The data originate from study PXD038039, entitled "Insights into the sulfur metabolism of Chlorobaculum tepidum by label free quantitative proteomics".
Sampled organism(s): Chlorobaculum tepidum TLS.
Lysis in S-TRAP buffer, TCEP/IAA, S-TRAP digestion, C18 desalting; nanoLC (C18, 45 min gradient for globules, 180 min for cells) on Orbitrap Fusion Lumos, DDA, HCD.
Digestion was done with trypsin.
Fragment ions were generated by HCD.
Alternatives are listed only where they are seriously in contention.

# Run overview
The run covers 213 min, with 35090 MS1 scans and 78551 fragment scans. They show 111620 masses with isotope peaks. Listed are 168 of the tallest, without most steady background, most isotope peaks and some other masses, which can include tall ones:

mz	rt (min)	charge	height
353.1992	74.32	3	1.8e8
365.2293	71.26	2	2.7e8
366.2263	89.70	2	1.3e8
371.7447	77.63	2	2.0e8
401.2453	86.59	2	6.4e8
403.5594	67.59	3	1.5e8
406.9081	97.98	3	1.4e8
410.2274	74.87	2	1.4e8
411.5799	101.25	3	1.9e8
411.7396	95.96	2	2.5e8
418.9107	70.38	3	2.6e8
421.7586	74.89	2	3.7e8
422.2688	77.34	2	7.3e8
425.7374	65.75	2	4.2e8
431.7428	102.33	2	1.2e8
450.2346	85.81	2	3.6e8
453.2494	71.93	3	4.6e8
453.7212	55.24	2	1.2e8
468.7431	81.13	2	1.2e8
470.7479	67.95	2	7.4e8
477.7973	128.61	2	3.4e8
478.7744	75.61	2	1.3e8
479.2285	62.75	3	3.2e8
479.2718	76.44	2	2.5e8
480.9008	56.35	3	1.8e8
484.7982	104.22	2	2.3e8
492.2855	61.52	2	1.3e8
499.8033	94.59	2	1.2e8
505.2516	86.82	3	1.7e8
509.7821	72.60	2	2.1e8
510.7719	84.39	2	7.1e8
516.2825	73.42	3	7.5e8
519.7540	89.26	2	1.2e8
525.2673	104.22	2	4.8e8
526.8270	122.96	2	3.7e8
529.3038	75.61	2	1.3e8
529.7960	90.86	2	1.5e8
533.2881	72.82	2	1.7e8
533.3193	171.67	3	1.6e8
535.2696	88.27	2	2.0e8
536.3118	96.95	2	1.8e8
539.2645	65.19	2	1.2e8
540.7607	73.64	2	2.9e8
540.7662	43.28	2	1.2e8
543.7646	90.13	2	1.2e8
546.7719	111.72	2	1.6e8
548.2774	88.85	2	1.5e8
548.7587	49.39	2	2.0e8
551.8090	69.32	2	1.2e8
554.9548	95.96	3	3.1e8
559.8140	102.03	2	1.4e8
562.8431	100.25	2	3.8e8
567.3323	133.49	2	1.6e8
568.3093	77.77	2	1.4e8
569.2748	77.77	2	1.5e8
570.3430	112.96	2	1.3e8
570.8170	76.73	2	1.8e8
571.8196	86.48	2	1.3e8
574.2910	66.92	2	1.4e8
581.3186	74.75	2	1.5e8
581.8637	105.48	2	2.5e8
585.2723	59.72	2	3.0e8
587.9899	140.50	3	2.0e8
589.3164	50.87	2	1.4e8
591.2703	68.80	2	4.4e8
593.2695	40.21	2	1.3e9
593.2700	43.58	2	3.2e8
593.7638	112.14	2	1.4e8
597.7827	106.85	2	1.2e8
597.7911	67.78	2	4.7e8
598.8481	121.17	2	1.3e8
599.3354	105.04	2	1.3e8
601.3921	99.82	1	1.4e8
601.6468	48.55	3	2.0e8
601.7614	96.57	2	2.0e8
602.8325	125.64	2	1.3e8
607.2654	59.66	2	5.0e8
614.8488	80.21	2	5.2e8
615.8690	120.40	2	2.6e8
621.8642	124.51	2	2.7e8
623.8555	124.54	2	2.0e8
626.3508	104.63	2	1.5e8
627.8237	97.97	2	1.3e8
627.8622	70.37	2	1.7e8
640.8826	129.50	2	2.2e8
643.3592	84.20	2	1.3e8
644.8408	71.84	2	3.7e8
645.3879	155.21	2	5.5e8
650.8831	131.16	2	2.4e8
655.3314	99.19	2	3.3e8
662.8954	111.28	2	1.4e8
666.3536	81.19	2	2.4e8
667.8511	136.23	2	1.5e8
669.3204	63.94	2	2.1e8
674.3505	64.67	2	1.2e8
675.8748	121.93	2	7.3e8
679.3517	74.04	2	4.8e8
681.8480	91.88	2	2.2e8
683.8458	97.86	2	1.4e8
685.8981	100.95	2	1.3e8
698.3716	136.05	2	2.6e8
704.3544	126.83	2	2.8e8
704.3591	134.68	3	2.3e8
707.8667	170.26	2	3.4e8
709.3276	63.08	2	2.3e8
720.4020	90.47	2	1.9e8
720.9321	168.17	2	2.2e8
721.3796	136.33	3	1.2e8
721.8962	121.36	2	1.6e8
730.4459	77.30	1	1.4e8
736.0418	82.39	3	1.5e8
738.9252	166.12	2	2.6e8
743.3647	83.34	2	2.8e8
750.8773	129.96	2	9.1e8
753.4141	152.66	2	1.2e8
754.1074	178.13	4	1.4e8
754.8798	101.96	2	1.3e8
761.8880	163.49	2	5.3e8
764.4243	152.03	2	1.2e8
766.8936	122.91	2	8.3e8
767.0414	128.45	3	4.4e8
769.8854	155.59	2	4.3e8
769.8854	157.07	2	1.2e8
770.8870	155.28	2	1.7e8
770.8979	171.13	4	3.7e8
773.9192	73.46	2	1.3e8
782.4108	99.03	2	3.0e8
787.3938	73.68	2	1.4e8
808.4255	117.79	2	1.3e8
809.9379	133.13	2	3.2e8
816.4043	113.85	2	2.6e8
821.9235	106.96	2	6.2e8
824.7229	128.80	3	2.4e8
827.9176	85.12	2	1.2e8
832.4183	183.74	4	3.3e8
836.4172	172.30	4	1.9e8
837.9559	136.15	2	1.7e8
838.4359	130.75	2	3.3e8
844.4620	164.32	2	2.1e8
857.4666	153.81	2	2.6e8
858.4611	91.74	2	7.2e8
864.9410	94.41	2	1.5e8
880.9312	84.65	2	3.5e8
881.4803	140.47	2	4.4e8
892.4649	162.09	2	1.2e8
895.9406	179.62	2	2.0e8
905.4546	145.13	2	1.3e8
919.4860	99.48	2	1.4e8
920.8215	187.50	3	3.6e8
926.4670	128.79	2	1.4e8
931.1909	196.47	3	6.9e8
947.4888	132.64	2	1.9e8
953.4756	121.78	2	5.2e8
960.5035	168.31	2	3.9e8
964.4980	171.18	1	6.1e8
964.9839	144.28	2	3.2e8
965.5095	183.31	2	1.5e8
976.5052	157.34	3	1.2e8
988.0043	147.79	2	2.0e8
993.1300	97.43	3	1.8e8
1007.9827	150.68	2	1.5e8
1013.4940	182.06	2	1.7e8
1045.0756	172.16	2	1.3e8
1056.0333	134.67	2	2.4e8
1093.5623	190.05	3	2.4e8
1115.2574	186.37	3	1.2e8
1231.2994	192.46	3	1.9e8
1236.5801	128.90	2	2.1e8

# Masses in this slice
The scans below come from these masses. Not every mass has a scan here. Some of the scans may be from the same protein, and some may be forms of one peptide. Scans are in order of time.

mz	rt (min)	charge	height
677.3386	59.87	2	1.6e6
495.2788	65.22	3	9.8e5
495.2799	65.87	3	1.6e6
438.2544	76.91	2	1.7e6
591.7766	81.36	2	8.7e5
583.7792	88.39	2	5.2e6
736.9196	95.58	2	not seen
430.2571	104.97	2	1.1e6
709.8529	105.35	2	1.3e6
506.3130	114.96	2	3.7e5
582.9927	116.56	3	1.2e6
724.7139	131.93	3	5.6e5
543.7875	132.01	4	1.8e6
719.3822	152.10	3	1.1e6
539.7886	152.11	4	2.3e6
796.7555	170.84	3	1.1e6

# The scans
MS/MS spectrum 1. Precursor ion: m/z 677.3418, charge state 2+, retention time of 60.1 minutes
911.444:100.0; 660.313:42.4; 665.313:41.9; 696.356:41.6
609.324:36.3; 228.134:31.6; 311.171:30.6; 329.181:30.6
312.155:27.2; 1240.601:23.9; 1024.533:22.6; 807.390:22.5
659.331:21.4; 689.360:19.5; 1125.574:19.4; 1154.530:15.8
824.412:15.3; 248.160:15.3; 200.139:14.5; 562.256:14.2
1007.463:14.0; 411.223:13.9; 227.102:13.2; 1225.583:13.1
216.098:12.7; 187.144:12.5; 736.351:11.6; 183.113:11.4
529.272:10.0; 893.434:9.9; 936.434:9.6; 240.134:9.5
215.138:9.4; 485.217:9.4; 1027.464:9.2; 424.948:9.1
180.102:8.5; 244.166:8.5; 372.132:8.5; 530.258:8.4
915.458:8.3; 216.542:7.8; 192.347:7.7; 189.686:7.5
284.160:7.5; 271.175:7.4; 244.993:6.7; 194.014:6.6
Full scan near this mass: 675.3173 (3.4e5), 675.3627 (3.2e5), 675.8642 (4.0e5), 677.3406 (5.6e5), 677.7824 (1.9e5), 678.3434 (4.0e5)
Fragment annotation: 665.313 (y5); 736.351 (y6); 807.390 (y7); 936.434 (y8); 1007.463 (y9); 1154.530 (y10); 1225.583 (y11); 200.139 (b2); 689.360 (b7); 915.458 (b9); 183.113 (b2-NH3); 529.272 (b5-H2O); 530.258 (b5-NH3); 240.134 (int AAP)
ID: KAFAEAAPEYEK
ID confidence: 0.90
Apparently also in the isolation window: INTISQSPTYTK, 2+, precursor 676.86. Ions: 228.134 (b2); 248.160 (y2); 329.181 (b3); 411.223 (y3); 609.324 (y5); 696.356 (y6); 824.412 (y7); 911.444 (y8); 1024.533 (y9); 1125.574 (y10)

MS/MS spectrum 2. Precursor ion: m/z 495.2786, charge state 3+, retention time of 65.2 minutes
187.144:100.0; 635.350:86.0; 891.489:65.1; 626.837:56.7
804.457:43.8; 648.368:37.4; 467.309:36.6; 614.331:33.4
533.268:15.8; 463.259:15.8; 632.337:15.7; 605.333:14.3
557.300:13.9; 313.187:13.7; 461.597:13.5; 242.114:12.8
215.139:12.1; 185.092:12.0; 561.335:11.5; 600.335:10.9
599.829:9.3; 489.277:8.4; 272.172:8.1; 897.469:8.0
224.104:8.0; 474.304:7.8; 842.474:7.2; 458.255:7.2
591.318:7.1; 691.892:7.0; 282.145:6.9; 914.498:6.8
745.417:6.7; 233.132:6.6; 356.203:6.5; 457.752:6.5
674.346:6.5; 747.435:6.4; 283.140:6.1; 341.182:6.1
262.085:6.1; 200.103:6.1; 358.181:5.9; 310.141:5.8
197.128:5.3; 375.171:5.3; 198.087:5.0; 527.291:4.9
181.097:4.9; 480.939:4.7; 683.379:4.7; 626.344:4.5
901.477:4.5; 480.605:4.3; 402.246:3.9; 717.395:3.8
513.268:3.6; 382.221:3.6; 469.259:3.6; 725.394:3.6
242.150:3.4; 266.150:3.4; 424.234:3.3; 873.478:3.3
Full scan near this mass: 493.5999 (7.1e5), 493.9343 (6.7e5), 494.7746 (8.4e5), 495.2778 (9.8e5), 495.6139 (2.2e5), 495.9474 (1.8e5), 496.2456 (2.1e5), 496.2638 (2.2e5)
Fragment annotation: 272.172 (y2); 914.498 (y9); 457.752 (y9++); 599.829 (y11++); 635.350 (y12++); 691.892 (y13++); 461.597 (y13+++); 215.139 (b2); 897.469 (y9-NH3); 527.291 (y10-NH3++); 591.318 (y11-NH3++); 626.837 (y12-NH3++); 683.379 (y13-NH3++); 197.128 (b2-H2O); 187.144 (a2); 489.277 (precursor-H2O+++); 313.187 (int IAQ); 356.203 (int AQR); 382.221 (int QRP); 458.255 (int RPFG); 600.335 (y11++ isotope)
ID: TIAQRPFGGAGRPR
ID confidence: 0.90

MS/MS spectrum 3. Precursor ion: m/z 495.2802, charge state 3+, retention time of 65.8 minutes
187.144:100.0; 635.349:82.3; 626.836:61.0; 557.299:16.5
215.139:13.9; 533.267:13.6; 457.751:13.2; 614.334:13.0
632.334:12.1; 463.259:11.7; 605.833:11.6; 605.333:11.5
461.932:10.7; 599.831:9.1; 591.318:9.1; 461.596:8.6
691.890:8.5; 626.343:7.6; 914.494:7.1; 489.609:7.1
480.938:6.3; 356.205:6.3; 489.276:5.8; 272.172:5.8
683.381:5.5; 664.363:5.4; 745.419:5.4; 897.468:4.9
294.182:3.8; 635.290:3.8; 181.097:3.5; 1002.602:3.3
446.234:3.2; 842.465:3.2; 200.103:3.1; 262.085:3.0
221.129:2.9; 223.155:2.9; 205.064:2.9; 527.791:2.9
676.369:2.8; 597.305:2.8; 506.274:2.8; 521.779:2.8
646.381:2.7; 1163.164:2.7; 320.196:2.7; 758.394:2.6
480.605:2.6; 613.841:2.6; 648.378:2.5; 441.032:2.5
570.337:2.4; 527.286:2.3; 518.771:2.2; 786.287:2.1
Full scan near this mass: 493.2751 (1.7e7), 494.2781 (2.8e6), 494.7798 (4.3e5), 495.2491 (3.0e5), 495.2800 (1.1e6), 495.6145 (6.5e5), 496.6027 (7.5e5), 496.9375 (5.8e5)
Same precursor as scan 2. Recurring here: that scan's b2, y2, y9, y9++, y11++, y12++, y13++ and y13+++.
Fragment annotation: 272.172 (y2); 914.494 (y9); 457.751 (y9++); 599.831 (y11++); 635.349 (y12++); 691.890 (y13++); 461.596 (y13+++); 215.139 (b2); 570.337 (b5); 897.468 (y9-NH3); 527.286 (y10-NH3++); 591.318 (y11-NH3++); 626.836 (y12-NH3++); 683.381 (y13-NH3++); 187.144 (a2); 489.276 (precursor-H2O+++); 489.609 (precursor-NH3+++); 200.103 (int AQ); 356.205 (int AQR); 461.932 (y13+++ isotope); 527.791 (y10-NH3++ isotope)
ID: TIAQRPFGGAGRPR
ID confidence: 0.90

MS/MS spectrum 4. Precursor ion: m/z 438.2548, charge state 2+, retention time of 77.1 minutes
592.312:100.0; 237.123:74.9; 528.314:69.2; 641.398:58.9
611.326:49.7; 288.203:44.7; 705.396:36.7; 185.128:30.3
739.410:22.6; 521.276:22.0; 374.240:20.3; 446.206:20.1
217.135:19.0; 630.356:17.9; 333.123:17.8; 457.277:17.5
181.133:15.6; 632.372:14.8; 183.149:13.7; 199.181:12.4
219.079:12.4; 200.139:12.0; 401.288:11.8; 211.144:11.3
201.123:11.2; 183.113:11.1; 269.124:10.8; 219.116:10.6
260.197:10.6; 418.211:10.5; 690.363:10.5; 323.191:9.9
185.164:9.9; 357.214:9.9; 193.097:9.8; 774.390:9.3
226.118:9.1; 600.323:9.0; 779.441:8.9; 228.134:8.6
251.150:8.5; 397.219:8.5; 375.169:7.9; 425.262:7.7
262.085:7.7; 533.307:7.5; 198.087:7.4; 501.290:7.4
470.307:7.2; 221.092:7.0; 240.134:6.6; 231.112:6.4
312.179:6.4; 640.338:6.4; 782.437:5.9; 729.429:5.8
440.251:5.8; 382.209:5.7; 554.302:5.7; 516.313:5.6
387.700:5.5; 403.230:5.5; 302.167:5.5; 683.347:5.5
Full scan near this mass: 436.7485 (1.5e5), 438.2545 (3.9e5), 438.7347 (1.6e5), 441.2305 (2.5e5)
Fragment annotation: 260.197 (y2); 374.240 (y3); 521.276 (y4); 592.312 (y5); 705.396 (y6); 357.214 (y3-NH3); 457.277 (y4-CH4SO); 528.314 (y5-CH4SO); 641.398 (y6-CH4SO)
ID: GLIAM[Oxidation]NIK
ID confidence: 0.99

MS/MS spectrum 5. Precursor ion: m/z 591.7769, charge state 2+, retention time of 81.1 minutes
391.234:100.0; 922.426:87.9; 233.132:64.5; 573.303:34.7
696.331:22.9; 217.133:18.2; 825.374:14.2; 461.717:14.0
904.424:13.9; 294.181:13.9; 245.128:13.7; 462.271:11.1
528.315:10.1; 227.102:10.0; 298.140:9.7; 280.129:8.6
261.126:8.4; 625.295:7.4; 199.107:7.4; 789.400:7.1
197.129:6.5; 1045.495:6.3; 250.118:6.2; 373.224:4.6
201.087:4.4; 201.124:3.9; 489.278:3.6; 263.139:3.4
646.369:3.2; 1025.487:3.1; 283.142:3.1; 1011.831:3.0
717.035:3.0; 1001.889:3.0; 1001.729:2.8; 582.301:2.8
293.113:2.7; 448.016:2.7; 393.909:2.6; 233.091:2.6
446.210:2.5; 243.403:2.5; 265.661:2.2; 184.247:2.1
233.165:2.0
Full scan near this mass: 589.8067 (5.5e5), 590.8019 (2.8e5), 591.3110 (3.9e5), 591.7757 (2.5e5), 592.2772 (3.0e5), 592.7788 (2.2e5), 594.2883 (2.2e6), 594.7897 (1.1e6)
Fragment annotation: 625.295 (y5); 696.331 (y6); 825.374 (y7); 922.426 (y8); 461.717 (y8++); 261.126 (b2); 904.424 (y8-H2O); 197.129 (b2-CH4SO); 294.181 (b3-CH4SO); 233.132 (a2); 199.107 (int PE-CO); 201.087 (int EA); 227.102 (int PE); 280.129 (int PEA-H2O); 298.140 (int PEA)
ID: M[Oxidation]LPEATFSDR
ID confidence: 0.90

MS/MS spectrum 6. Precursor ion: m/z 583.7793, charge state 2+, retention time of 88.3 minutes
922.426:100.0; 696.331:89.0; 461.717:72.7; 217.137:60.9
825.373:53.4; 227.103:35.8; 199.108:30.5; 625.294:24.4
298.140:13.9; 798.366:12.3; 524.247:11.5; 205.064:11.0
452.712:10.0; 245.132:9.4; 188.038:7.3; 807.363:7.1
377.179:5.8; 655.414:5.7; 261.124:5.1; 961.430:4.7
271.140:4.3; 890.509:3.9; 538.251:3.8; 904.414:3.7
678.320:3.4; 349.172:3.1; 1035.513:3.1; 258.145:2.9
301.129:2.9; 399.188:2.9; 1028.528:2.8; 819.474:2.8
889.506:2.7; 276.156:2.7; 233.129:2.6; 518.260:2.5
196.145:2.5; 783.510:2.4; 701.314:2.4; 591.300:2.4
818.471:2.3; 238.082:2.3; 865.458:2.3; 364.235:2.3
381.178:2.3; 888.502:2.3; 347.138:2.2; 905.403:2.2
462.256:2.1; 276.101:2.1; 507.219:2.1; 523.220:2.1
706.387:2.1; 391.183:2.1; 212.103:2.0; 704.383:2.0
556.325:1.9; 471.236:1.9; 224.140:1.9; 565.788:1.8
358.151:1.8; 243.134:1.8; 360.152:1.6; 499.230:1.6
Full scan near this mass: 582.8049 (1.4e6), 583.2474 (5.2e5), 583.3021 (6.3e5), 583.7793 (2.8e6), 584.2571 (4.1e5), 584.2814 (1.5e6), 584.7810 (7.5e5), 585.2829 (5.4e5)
Relative to scan 5, this peptide measures about 16.00 Da lighter. The peaks in common include scan 5's y5, y6, y7, y8 and y8++. Moved by the same mass: that scan's b2 to 245.132.
Fragment annotation: 377.179 (y3); 524.247 (y4); 625.294 (y5); 696.331 (y6); 825.373 (y7); 922.426 (y8); 461.717 (y8++); 1035.513 (y9); 518.260 (y9++); 245.132 (b2); 360.152 (y3-NH3); 507.219 (y4-NH3); 678.320 (y6-H2O); 807.363 (y7-H2O); 904.414 (y8-H2O); 905.403 (y8-NH3); 452.712 (y8-H2O++); 217.137 (a2); 199.108 (int PE-CO); 227.103 (int PE); 298.140 (int PEA); 399.188 (int PEAT)
ID: MLPEATFSDR
ID confidence: 0.99
Apparently also in the isolation window: M[Oxidation]QALIEISDK, 2+, precursor 582.30. Ions: 276.101 (b2); 347.138 (b3); 349.172 (y3); 462.256 (y4); 591.300 (y5); 704.383 (y6); 888.502 (y8)

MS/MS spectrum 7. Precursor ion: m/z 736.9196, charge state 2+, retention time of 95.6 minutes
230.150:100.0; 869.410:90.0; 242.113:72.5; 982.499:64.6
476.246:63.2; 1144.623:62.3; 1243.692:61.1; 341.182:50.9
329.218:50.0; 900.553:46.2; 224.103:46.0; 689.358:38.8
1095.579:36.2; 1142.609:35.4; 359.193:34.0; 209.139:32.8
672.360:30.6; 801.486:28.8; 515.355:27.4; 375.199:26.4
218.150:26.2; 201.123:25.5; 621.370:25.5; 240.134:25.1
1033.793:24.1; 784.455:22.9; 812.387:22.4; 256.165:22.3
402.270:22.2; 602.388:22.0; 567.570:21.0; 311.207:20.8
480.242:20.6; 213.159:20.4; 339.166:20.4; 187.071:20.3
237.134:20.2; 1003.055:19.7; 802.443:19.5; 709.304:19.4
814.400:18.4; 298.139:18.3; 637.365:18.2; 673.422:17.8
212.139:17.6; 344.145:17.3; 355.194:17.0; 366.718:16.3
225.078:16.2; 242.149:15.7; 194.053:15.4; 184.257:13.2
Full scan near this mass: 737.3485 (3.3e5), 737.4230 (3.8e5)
Fragment annotation: 218.150 (y2); 402.270 (y4); 515.355 (y5); 602.388 (y6); 673.422 (y7); 801.486 (y8); 900.553 (y9); 1144.623 (y11); 1243.692 (y12); 230.150 (b2); 329.218 (b3); 672.360 (b6); 1142.609 (b11); 201.123 (y2-NH3); 784.455 (y8-NH3); 212.139 (b2-H2O); 311.207 (b3-H2O); 256.165 (int ALA); 344.145 (int VDE)
ID: TKVDEVQASLALAK
ID confidence: 0.99

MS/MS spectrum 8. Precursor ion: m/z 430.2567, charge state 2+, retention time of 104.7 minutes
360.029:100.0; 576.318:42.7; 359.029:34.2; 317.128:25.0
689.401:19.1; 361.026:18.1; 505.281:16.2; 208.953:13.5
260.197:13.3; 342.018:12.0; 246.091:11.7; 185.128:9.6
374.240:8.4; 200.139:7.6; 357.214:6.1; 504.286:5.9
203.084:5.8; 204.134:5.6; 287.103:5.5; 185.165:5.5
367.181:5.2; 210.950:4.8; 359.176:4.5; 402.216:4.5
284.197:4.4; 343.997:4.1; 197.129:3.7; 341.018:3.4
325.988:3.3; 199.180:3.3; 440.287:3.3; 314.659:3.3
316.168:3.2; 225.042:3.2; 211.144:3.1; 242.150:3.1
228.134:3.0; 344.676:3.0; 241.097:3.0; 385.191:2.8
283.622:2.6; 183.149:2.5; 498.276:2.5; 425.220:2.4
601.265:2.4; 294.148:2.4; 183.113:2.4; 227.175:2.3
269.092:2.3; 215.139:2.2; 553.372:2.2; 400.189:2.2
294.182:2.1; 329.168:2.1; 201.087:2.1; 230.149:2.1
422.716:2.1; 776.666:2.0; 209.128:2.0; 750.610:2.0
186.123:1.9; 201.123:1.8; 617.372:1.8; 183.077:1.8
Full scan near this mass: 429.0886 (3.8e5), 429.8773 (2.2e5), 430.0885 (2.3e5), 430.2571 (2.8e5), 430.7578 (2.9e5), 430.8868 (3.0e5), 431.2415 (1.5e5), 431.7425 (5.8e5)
Against scan 4, the neutral mass is about 16.00 Da lighter. The peaks in common include scan 4's y2 and y3. Shifted by that mass: that scan's y4 to 505.281, y5 to 576.318, y6 to 689.401.
Fragment annotation: 260.197 (y2); 374.240 (y3); 505.281 (y4); 576.318 (y5); 689.401 (y6); 284.197 (b3); 357.214 (y3-NH3); 316.168 (int IAM); 317.128 (int AMN); 359.176 (int MNI)
ID: GLIAMNIK
ID confidence: 0.99

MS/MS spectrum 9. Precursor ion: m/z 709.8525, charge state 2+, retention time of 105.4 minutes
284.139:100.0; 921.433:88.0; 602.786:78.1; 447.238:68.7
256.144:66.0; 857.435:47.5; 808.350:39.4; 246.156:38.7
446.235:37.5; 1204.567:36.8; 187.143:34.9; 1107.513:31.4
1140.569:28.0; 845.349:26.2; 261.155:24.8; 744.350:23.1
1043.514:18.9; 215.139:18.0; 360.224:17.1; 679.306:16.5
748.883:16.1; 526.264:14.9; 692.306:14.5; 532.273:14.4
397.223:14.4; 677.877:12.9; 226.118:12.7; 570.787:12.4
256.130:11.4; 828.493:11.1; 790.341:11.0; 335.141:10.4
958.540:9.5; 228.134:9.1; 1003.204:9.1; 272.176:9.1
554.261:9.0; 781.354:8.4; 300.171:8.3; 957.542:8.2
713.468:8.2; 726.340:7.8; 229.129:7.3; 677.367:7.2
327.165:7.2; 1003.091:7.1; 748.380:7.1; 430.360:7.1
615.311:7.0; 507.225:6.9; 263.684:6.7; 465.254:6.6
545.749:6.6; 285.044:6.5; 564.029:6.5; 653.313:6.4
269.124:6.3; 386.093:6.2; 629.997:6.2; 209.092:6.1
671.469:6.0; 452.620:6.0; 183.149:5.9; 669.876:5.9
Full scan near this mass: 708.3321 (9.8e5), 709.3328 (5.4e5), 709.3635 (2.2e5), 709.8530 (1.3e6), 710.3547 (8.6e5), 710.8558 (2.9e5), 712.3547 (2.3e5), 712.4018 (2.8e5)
Fragment annotation: 261.155 (y2); 360.224 (y3); 532.273 (y5); 679.306 (y6); 808.350 (y7); 921.433 (y8); 1107.513 (y9); 554.261 (y9++); 1204.567 (y10); 602.786 (y10++); 653.313 (y11++); 215.139 (b2); 615.311 (y6-CH4SO); 744.350 (y7-CH4SO); 790.341 (y7-H2O); 857.435 (y8-CH4SO); 1043.514 (y9-CH4SO); 545.749 (y9-NH3++); 1140.569 (y10-CH4SO); 570.787 (y10-CH4SO++); 187.143 (a2); 397.223 (int PWI); 526.264 (int PWIE)
ID: ITPWIEM[Oxidation]GDVNK
ID confidence: 0.99

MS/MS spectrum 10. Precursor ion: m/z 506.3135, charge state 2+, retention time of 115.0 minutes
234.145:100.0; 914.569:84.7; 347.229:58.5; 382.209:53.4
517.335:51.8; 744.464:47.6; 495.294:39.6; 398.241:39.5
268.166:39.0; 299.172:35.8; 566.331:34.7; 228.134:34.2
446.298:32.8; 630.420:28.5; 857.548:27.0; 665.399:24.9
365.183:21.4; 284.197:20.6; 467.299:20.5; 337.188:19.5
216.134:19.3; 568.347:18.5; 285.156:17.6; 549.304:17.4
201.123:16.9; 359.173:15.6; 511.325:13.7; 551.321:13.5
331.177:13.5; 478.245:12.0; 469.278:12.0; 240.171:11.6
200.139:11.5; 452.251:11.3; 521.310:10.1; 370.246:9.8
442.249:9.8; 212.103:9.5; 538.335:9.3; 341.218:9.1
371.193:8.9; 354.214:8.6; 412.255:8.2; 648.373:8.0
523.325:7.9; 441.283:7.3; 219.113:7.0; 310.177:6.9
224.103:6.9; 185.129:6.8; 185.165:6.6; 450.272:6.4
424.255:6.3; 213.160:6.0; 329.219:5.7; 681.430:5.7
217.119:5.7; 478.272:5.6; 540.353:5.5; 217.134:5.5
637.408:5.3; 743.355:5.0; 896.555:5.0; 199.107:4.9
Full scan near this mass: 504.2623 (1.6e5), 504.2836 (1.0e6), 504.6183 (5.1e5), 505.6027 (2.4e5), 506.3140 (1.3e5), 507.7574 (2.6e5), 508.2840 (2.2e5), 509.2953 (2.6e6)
Fragment annotation: 234.145 (y2); 347.229 (y3); 446.298 (y4); 517.335 (y5); 630.420 (y6); 744.464 (y7); 857.548 (y8); 914.569 (y9); 268.166 (b3); 382.209 (b4); 495.294 (b5); 566.331 (b6); 665.399 (b7); 216.134 (y2-H2O); 217.119 (y2-NH3); 329.219 (y3-H2O); 896.555 (y9-H2O); 365.183 (b4-NH3); 478.272 (b5-NH3); 549.304 (b6-NH3); 648.373 (b7-NH3); 240.171 (a3); 354.214 (a4); 467.299 (a5); 538.335 (a6); 637.408 (a7); 185.129 (int IA); 185.165 (int VL-CO); 200.139 (int LN-CO); 201.123 (int LS); 213.160 (int VL); 228.134 (int LN); 284.197 (int IAV); 285.156 (int GLN); 299.172 (int NIA); 341.218 (int LNI); 398.241 (int GLNI); 412.255 (int LNIA)
ID: PGLNIAVLSK
ID confidence: 0.99

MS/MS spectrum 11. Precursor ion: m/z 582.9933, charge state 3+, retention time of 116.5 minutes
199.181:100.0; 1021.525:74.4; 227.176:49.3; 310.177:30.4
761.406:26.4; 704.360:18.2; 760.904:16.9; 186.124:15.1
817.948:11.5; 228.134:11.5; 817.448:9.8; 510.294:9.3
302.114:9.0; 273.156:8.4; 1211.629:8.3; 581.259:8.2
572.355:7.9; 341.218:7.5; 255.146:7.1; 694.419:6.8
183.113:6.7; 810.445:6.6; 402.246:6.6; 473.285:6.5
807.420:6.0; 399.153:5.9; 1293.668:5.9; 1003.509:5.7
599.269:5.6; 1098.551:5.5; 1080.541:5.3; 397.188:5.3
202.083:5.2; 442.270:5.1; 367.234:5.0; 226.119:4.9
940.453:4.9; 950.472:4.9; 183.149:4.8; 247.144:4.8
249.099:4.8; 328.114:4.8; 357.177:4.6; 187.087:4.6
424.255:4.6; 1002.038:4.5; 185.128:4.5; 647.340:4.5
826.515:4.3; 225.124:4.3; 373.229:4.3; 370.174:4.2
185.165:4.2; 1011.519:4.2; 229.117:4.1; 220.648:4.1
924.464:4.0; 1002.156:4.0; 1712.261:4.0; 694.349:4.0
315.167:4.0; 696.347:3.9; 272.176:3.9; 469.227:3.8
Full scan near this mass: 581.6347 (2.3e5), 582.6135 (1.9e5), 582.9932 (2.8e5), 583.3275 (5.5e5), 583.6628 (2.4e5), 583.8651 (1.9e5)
Fragment annotation: 310.177 (y2); 510.294 (y4); 694.419 (y6); 924.464 (y8); 1021.525 (y9); 1293.668 (y12); 647.340 (y12++); 704.360 (y13++); 760.904 (y14++); 817.448 (y15++); 227.176 (b2); 1003.509 (y9-H2O); 199.181 (a2); 185.128 (int AL); 186.124 (int GK); 202.083 (int NS); 228.134 (int LN); 255.146 (int SGK-H2O); 273.156 (int SGK); 315.167 (int LNS); 328.114 (int PDD); 341.218 (int LLN); 399.153 (int PDDA); 599.269 (int PDDALS); 761.406 (y14++ isotope); 817.948 (y15++ isotope)
ID: ILLNSGKPDDALSIYK
ID confidence: 0.99

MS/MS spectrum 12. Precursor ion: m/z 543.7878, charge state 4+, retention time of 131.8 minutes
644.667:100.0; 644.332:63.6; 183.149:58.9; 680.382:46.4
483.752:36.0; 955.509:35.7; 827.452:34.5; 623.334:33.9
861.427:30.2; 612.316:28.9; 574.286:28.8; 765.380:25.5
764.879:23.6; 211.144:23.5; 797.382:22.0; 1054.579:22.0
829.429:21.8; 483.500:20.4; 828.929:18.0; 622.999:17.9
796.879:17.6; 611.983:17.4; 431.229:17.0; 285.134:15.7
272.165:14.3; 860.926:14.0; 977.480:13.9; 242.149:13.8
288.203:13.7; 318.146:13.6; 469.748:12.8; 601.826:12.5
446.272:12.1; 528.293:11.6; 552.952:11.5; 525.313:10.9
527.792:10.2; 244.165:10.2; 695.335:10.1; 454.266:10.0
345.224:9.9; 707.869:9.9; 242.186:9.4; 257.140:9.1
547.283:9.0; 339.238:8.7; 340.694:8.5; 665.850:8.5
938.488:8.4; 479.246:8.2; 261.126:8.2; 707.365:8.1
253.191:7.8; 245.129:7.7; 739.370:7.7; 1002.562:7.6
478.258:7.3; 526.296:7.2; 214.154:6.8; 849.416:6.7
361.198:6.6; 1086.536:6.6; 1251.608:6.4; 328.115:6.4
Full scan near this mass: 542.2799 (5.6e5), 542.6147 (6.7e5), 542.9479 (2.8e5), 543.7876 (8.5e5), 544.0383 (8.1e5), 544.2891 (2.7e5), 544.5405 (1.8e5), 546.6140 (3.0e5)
Fragment annotation: 288.203 (y2); 345.224 (y3); 446.272 (y4); 272.165 (y5++); 680.382 (y6); 340.694 (y6++); 827.452 (y7); 955.509 (y8); 478.258 (y8++); 1054.579 (y9); 527.792 (y9++); 665.850 (y11++); 739.370 (y12++); 796.879 (y13++); 860.926 (y14++); 574.286 (y14+++); 611.983 (y15+++); 644.332 (y16+++); 483.500 (y16++++); 242.149 (b3); 525.313 (y5-H2O); 526.296 (y5-NH3); 938.488 (y8-NH3); 469.748 (y8-NH3++); 707.365 (y12-CH4SO++); 764.879 (y13-CH4SO++); 828.929 (y14-CH4SO++); 214.154 (a3); 339.238 (int PLK); 454.266 (int PLKD); 483.752 (y16++++ isotope); 528.293 (y9++ isotope); 612.316 (y15+++ isotope); 644.667 (y16+++ isotope); 707.869 (y12-CH4SO++ isotope); 765.380 (y13-CH4SO++ isotope); 797.382 (y13++ isotope); 829.429 (y14-CH4SO++ isotope)
ID: AGIPLKDM[Oxidation]EFVQFHPTGLR
ID confidence: 0.99

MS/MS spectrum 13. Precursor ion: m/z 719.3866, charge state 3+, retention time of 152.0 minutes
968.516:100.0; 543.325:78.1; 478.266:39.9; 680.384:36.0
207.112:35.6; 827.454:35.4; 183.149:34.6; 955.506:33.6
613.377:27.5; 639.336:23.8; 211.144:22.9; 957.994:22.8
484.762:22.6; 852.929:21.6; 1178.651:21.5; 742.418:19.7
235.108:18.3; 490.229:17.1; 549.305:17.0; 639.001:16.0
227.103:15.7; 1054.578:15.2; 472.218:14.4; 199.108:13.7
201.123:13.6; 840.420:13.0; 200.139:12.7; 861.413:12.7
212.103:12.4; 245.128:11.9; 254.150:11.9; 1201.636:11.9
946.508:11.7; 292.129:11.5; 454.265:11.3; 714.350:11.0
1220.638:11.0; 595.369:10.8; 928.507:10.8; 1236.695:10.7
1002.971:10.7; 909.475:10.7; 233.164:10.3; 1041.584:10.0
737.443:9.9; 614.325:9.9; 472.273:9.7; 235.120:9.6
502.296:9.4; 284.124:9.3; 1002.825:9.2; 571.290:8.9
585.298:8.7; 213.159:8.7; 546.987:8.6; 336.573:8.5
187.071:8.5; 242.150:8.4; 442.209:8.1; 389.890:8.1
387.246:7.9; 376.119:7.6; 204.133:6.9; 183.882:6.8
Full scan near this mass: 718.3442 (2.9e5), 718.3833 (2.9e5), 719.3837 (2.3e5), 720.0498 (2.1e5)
Compared with scan 12, this peptide measures about 15.98 Da lighter. The peaks in common include scan 12's b3, y6, y7, y8++ and y9. Shifted by that mass, divided by the ion's charge: that scan's y14++ to 852.929, y16+++ to 639.001.
Fragment annotation: 543.325 (y5); 680.384 (y6); 827.454 (y7); 478.266 (y8++); 1054.578 (y9); 852.929 (y14++); 909.475 (y15++); 957.994 (y16++); 639.001 (y16+++); 242.150 (b3); 955.506 (b9); 1201.636 (b11); 376.119 (int DME); 454.265 (int PLKD); 714.350 (int PLKDME); 639.336 (y16+++ isotope)
ID: AGIPLKDMEFVQFHPTGLR
ID confidence: 0.90
Apparently also in the isolation window: SFGEM[Oxidation]FDFPLPEEPNVRK, 3+, precursor 719.01. Ions: 235.108 (b2); 292.129 (b3); 613.377 (y5); 742.418 (y6); 968.516 (y8); 1178.651 (y10)

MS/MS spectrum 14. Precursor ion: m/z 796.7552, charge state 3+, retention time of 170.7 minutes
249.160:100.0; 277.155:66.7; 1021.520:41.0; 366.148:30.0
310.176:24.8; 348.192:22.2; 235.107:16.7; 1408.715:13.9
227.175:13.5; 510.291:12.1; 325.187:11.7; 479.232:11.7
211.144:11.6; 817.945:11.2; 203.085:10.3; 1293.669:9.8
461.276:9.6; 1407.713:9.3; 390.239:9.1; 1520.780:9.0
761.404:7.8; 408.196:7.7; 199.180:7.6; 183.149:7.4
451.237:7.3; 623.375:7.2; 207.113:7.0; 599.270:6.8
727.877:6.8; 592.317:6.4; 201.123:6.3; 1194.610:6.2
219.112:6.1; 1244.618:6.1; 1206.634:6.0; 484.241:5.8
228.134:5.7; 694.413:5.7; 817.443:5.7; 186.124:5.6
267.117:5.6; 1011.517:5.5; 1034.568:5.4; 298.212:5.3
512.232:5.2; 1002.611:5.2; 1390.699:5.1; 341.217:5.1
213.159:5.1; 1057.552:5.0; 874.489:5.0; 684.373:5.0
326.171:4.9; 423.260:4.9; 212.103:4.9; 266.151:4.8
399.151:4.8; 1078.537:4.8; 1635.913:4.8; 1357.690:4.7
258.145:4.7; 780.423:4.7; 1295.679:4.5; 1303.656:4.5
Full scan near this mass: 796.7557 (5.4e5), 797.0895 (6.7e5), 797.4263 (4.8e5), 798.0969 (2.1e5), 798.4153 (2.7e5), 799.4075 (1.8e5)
Against scan 11, the neutral mass is about 641.29 Da heavier. Recurring here: that scan's y2, y4, y6, y9, y12 and y15++.
Fragment annotation: 310.176 (y2); 423.260 (y3); 510.291 (y4); 623.375 (y5); 694.413 (y6); 1021.520 (y9); 1206.634 (y11); 1293.669 (y12); 1407.713 (y13); 817.443 (y15++); 277.155 (b2); 408.196 (b3); 479.232 (b4); 684.373 (b12++); 249.160 (a2); 451.237 (a4); 186.124 (int GK); 199.180 (int IL-CO); 201.123 (int LS); 203.085 (int MA); 207.113 (int AY-CO); 227.175 (int IL); 228.134 (int LN); 235.107 (int AY); 341.217 (int LLN); 348.192 (int AYI); 366.148 (int YMA); 390.239 (int YIL); 399.151 (int PDDA); 461.276 (int AYIL); 512.232 (int PDDAL); 599.270 (int PDDALS); 1408.715 (y13 isotope)
ID: LYMAYILLNSGKPDDALSIYK
ID confidence: 0.99

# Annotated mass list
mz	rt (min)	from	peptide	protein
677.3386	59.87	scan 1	KAFAEAAPEYEK	Uncharacterized protein (Q8KBH5)
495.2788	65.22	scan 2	TIAQRPFGGAGRPR	succinate dehydrogenase (Q8KAV9)
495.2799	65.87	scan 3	TIAQRPFGGAGRPR	succinate dehydrogenase (Q8KAV9)
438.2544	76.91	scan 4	GLIAM[Oxidation]NIK	succinate dehydrogenase (Q8KAV9)
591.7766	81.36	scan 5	M[Oxidation]LPEATFSDR	Uncharacterized protein (Q8KBH5)
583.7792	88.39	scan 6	MLPEATFSDR	Uncharacterized protein (Q8KBH5)
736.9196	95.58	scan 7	TKVDEVQASLALAK	Uncharacterized protein (Q8KBH5)
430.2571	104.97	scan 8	GLIAMNIK	succinate dehydrogenase (Q8KAV9)
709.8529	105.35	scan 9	ITPWIEM[Oxidation]GDVNK	Uncharacterized protein (Q8KBH5)
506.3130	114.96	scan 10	PGLNIAVLSK	succinate dehydrogenase (Q8KAV9)
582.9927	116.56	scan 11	ILLNSGKPDDALSIYK	Uncharacterized protein (Q8KBH5)
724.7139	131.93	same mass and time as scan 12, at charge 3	AGIPLKDM[Oxidation]EFVQFHPTGLR	succinate dehydrogenase (Q8KAV9)
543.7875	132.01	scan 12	AGIPLKDM[Oxidation]EFVQFHPTGLR	succinate dehydrogenase (Q8KAV9)
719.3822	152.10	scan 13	AGIPLKDMEFVQFHPTGLR	succinate dehydrogenase (Q8KAV9)
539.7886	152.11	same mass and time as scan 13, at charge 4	AGIPLKDMEFVQFHPTGLR	succinate dehydrogenase (Q8KAV9)
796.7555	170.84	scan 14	LYMAYILLNSGKPDDALSIYK	Uncharacterized protein (Q8KBH5)

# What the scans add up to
- Scans 1, 5, 6, 7, 9, 11 and 14: 6 peptides of Uncharacterized protein (CT1812, Q8KBH5). These scans cover residues 27-36, 69-94, 123-143 and 168-179 of its 247 residues.
- Scans 2, 3, 4, 8, 10, 12 and 13: 4 peptides of succinate dehydrogenase (CT2042, Q8KAV9). These scans cover residues 27-36, 112-125, 170-177 and 221-239 of its 567 residues.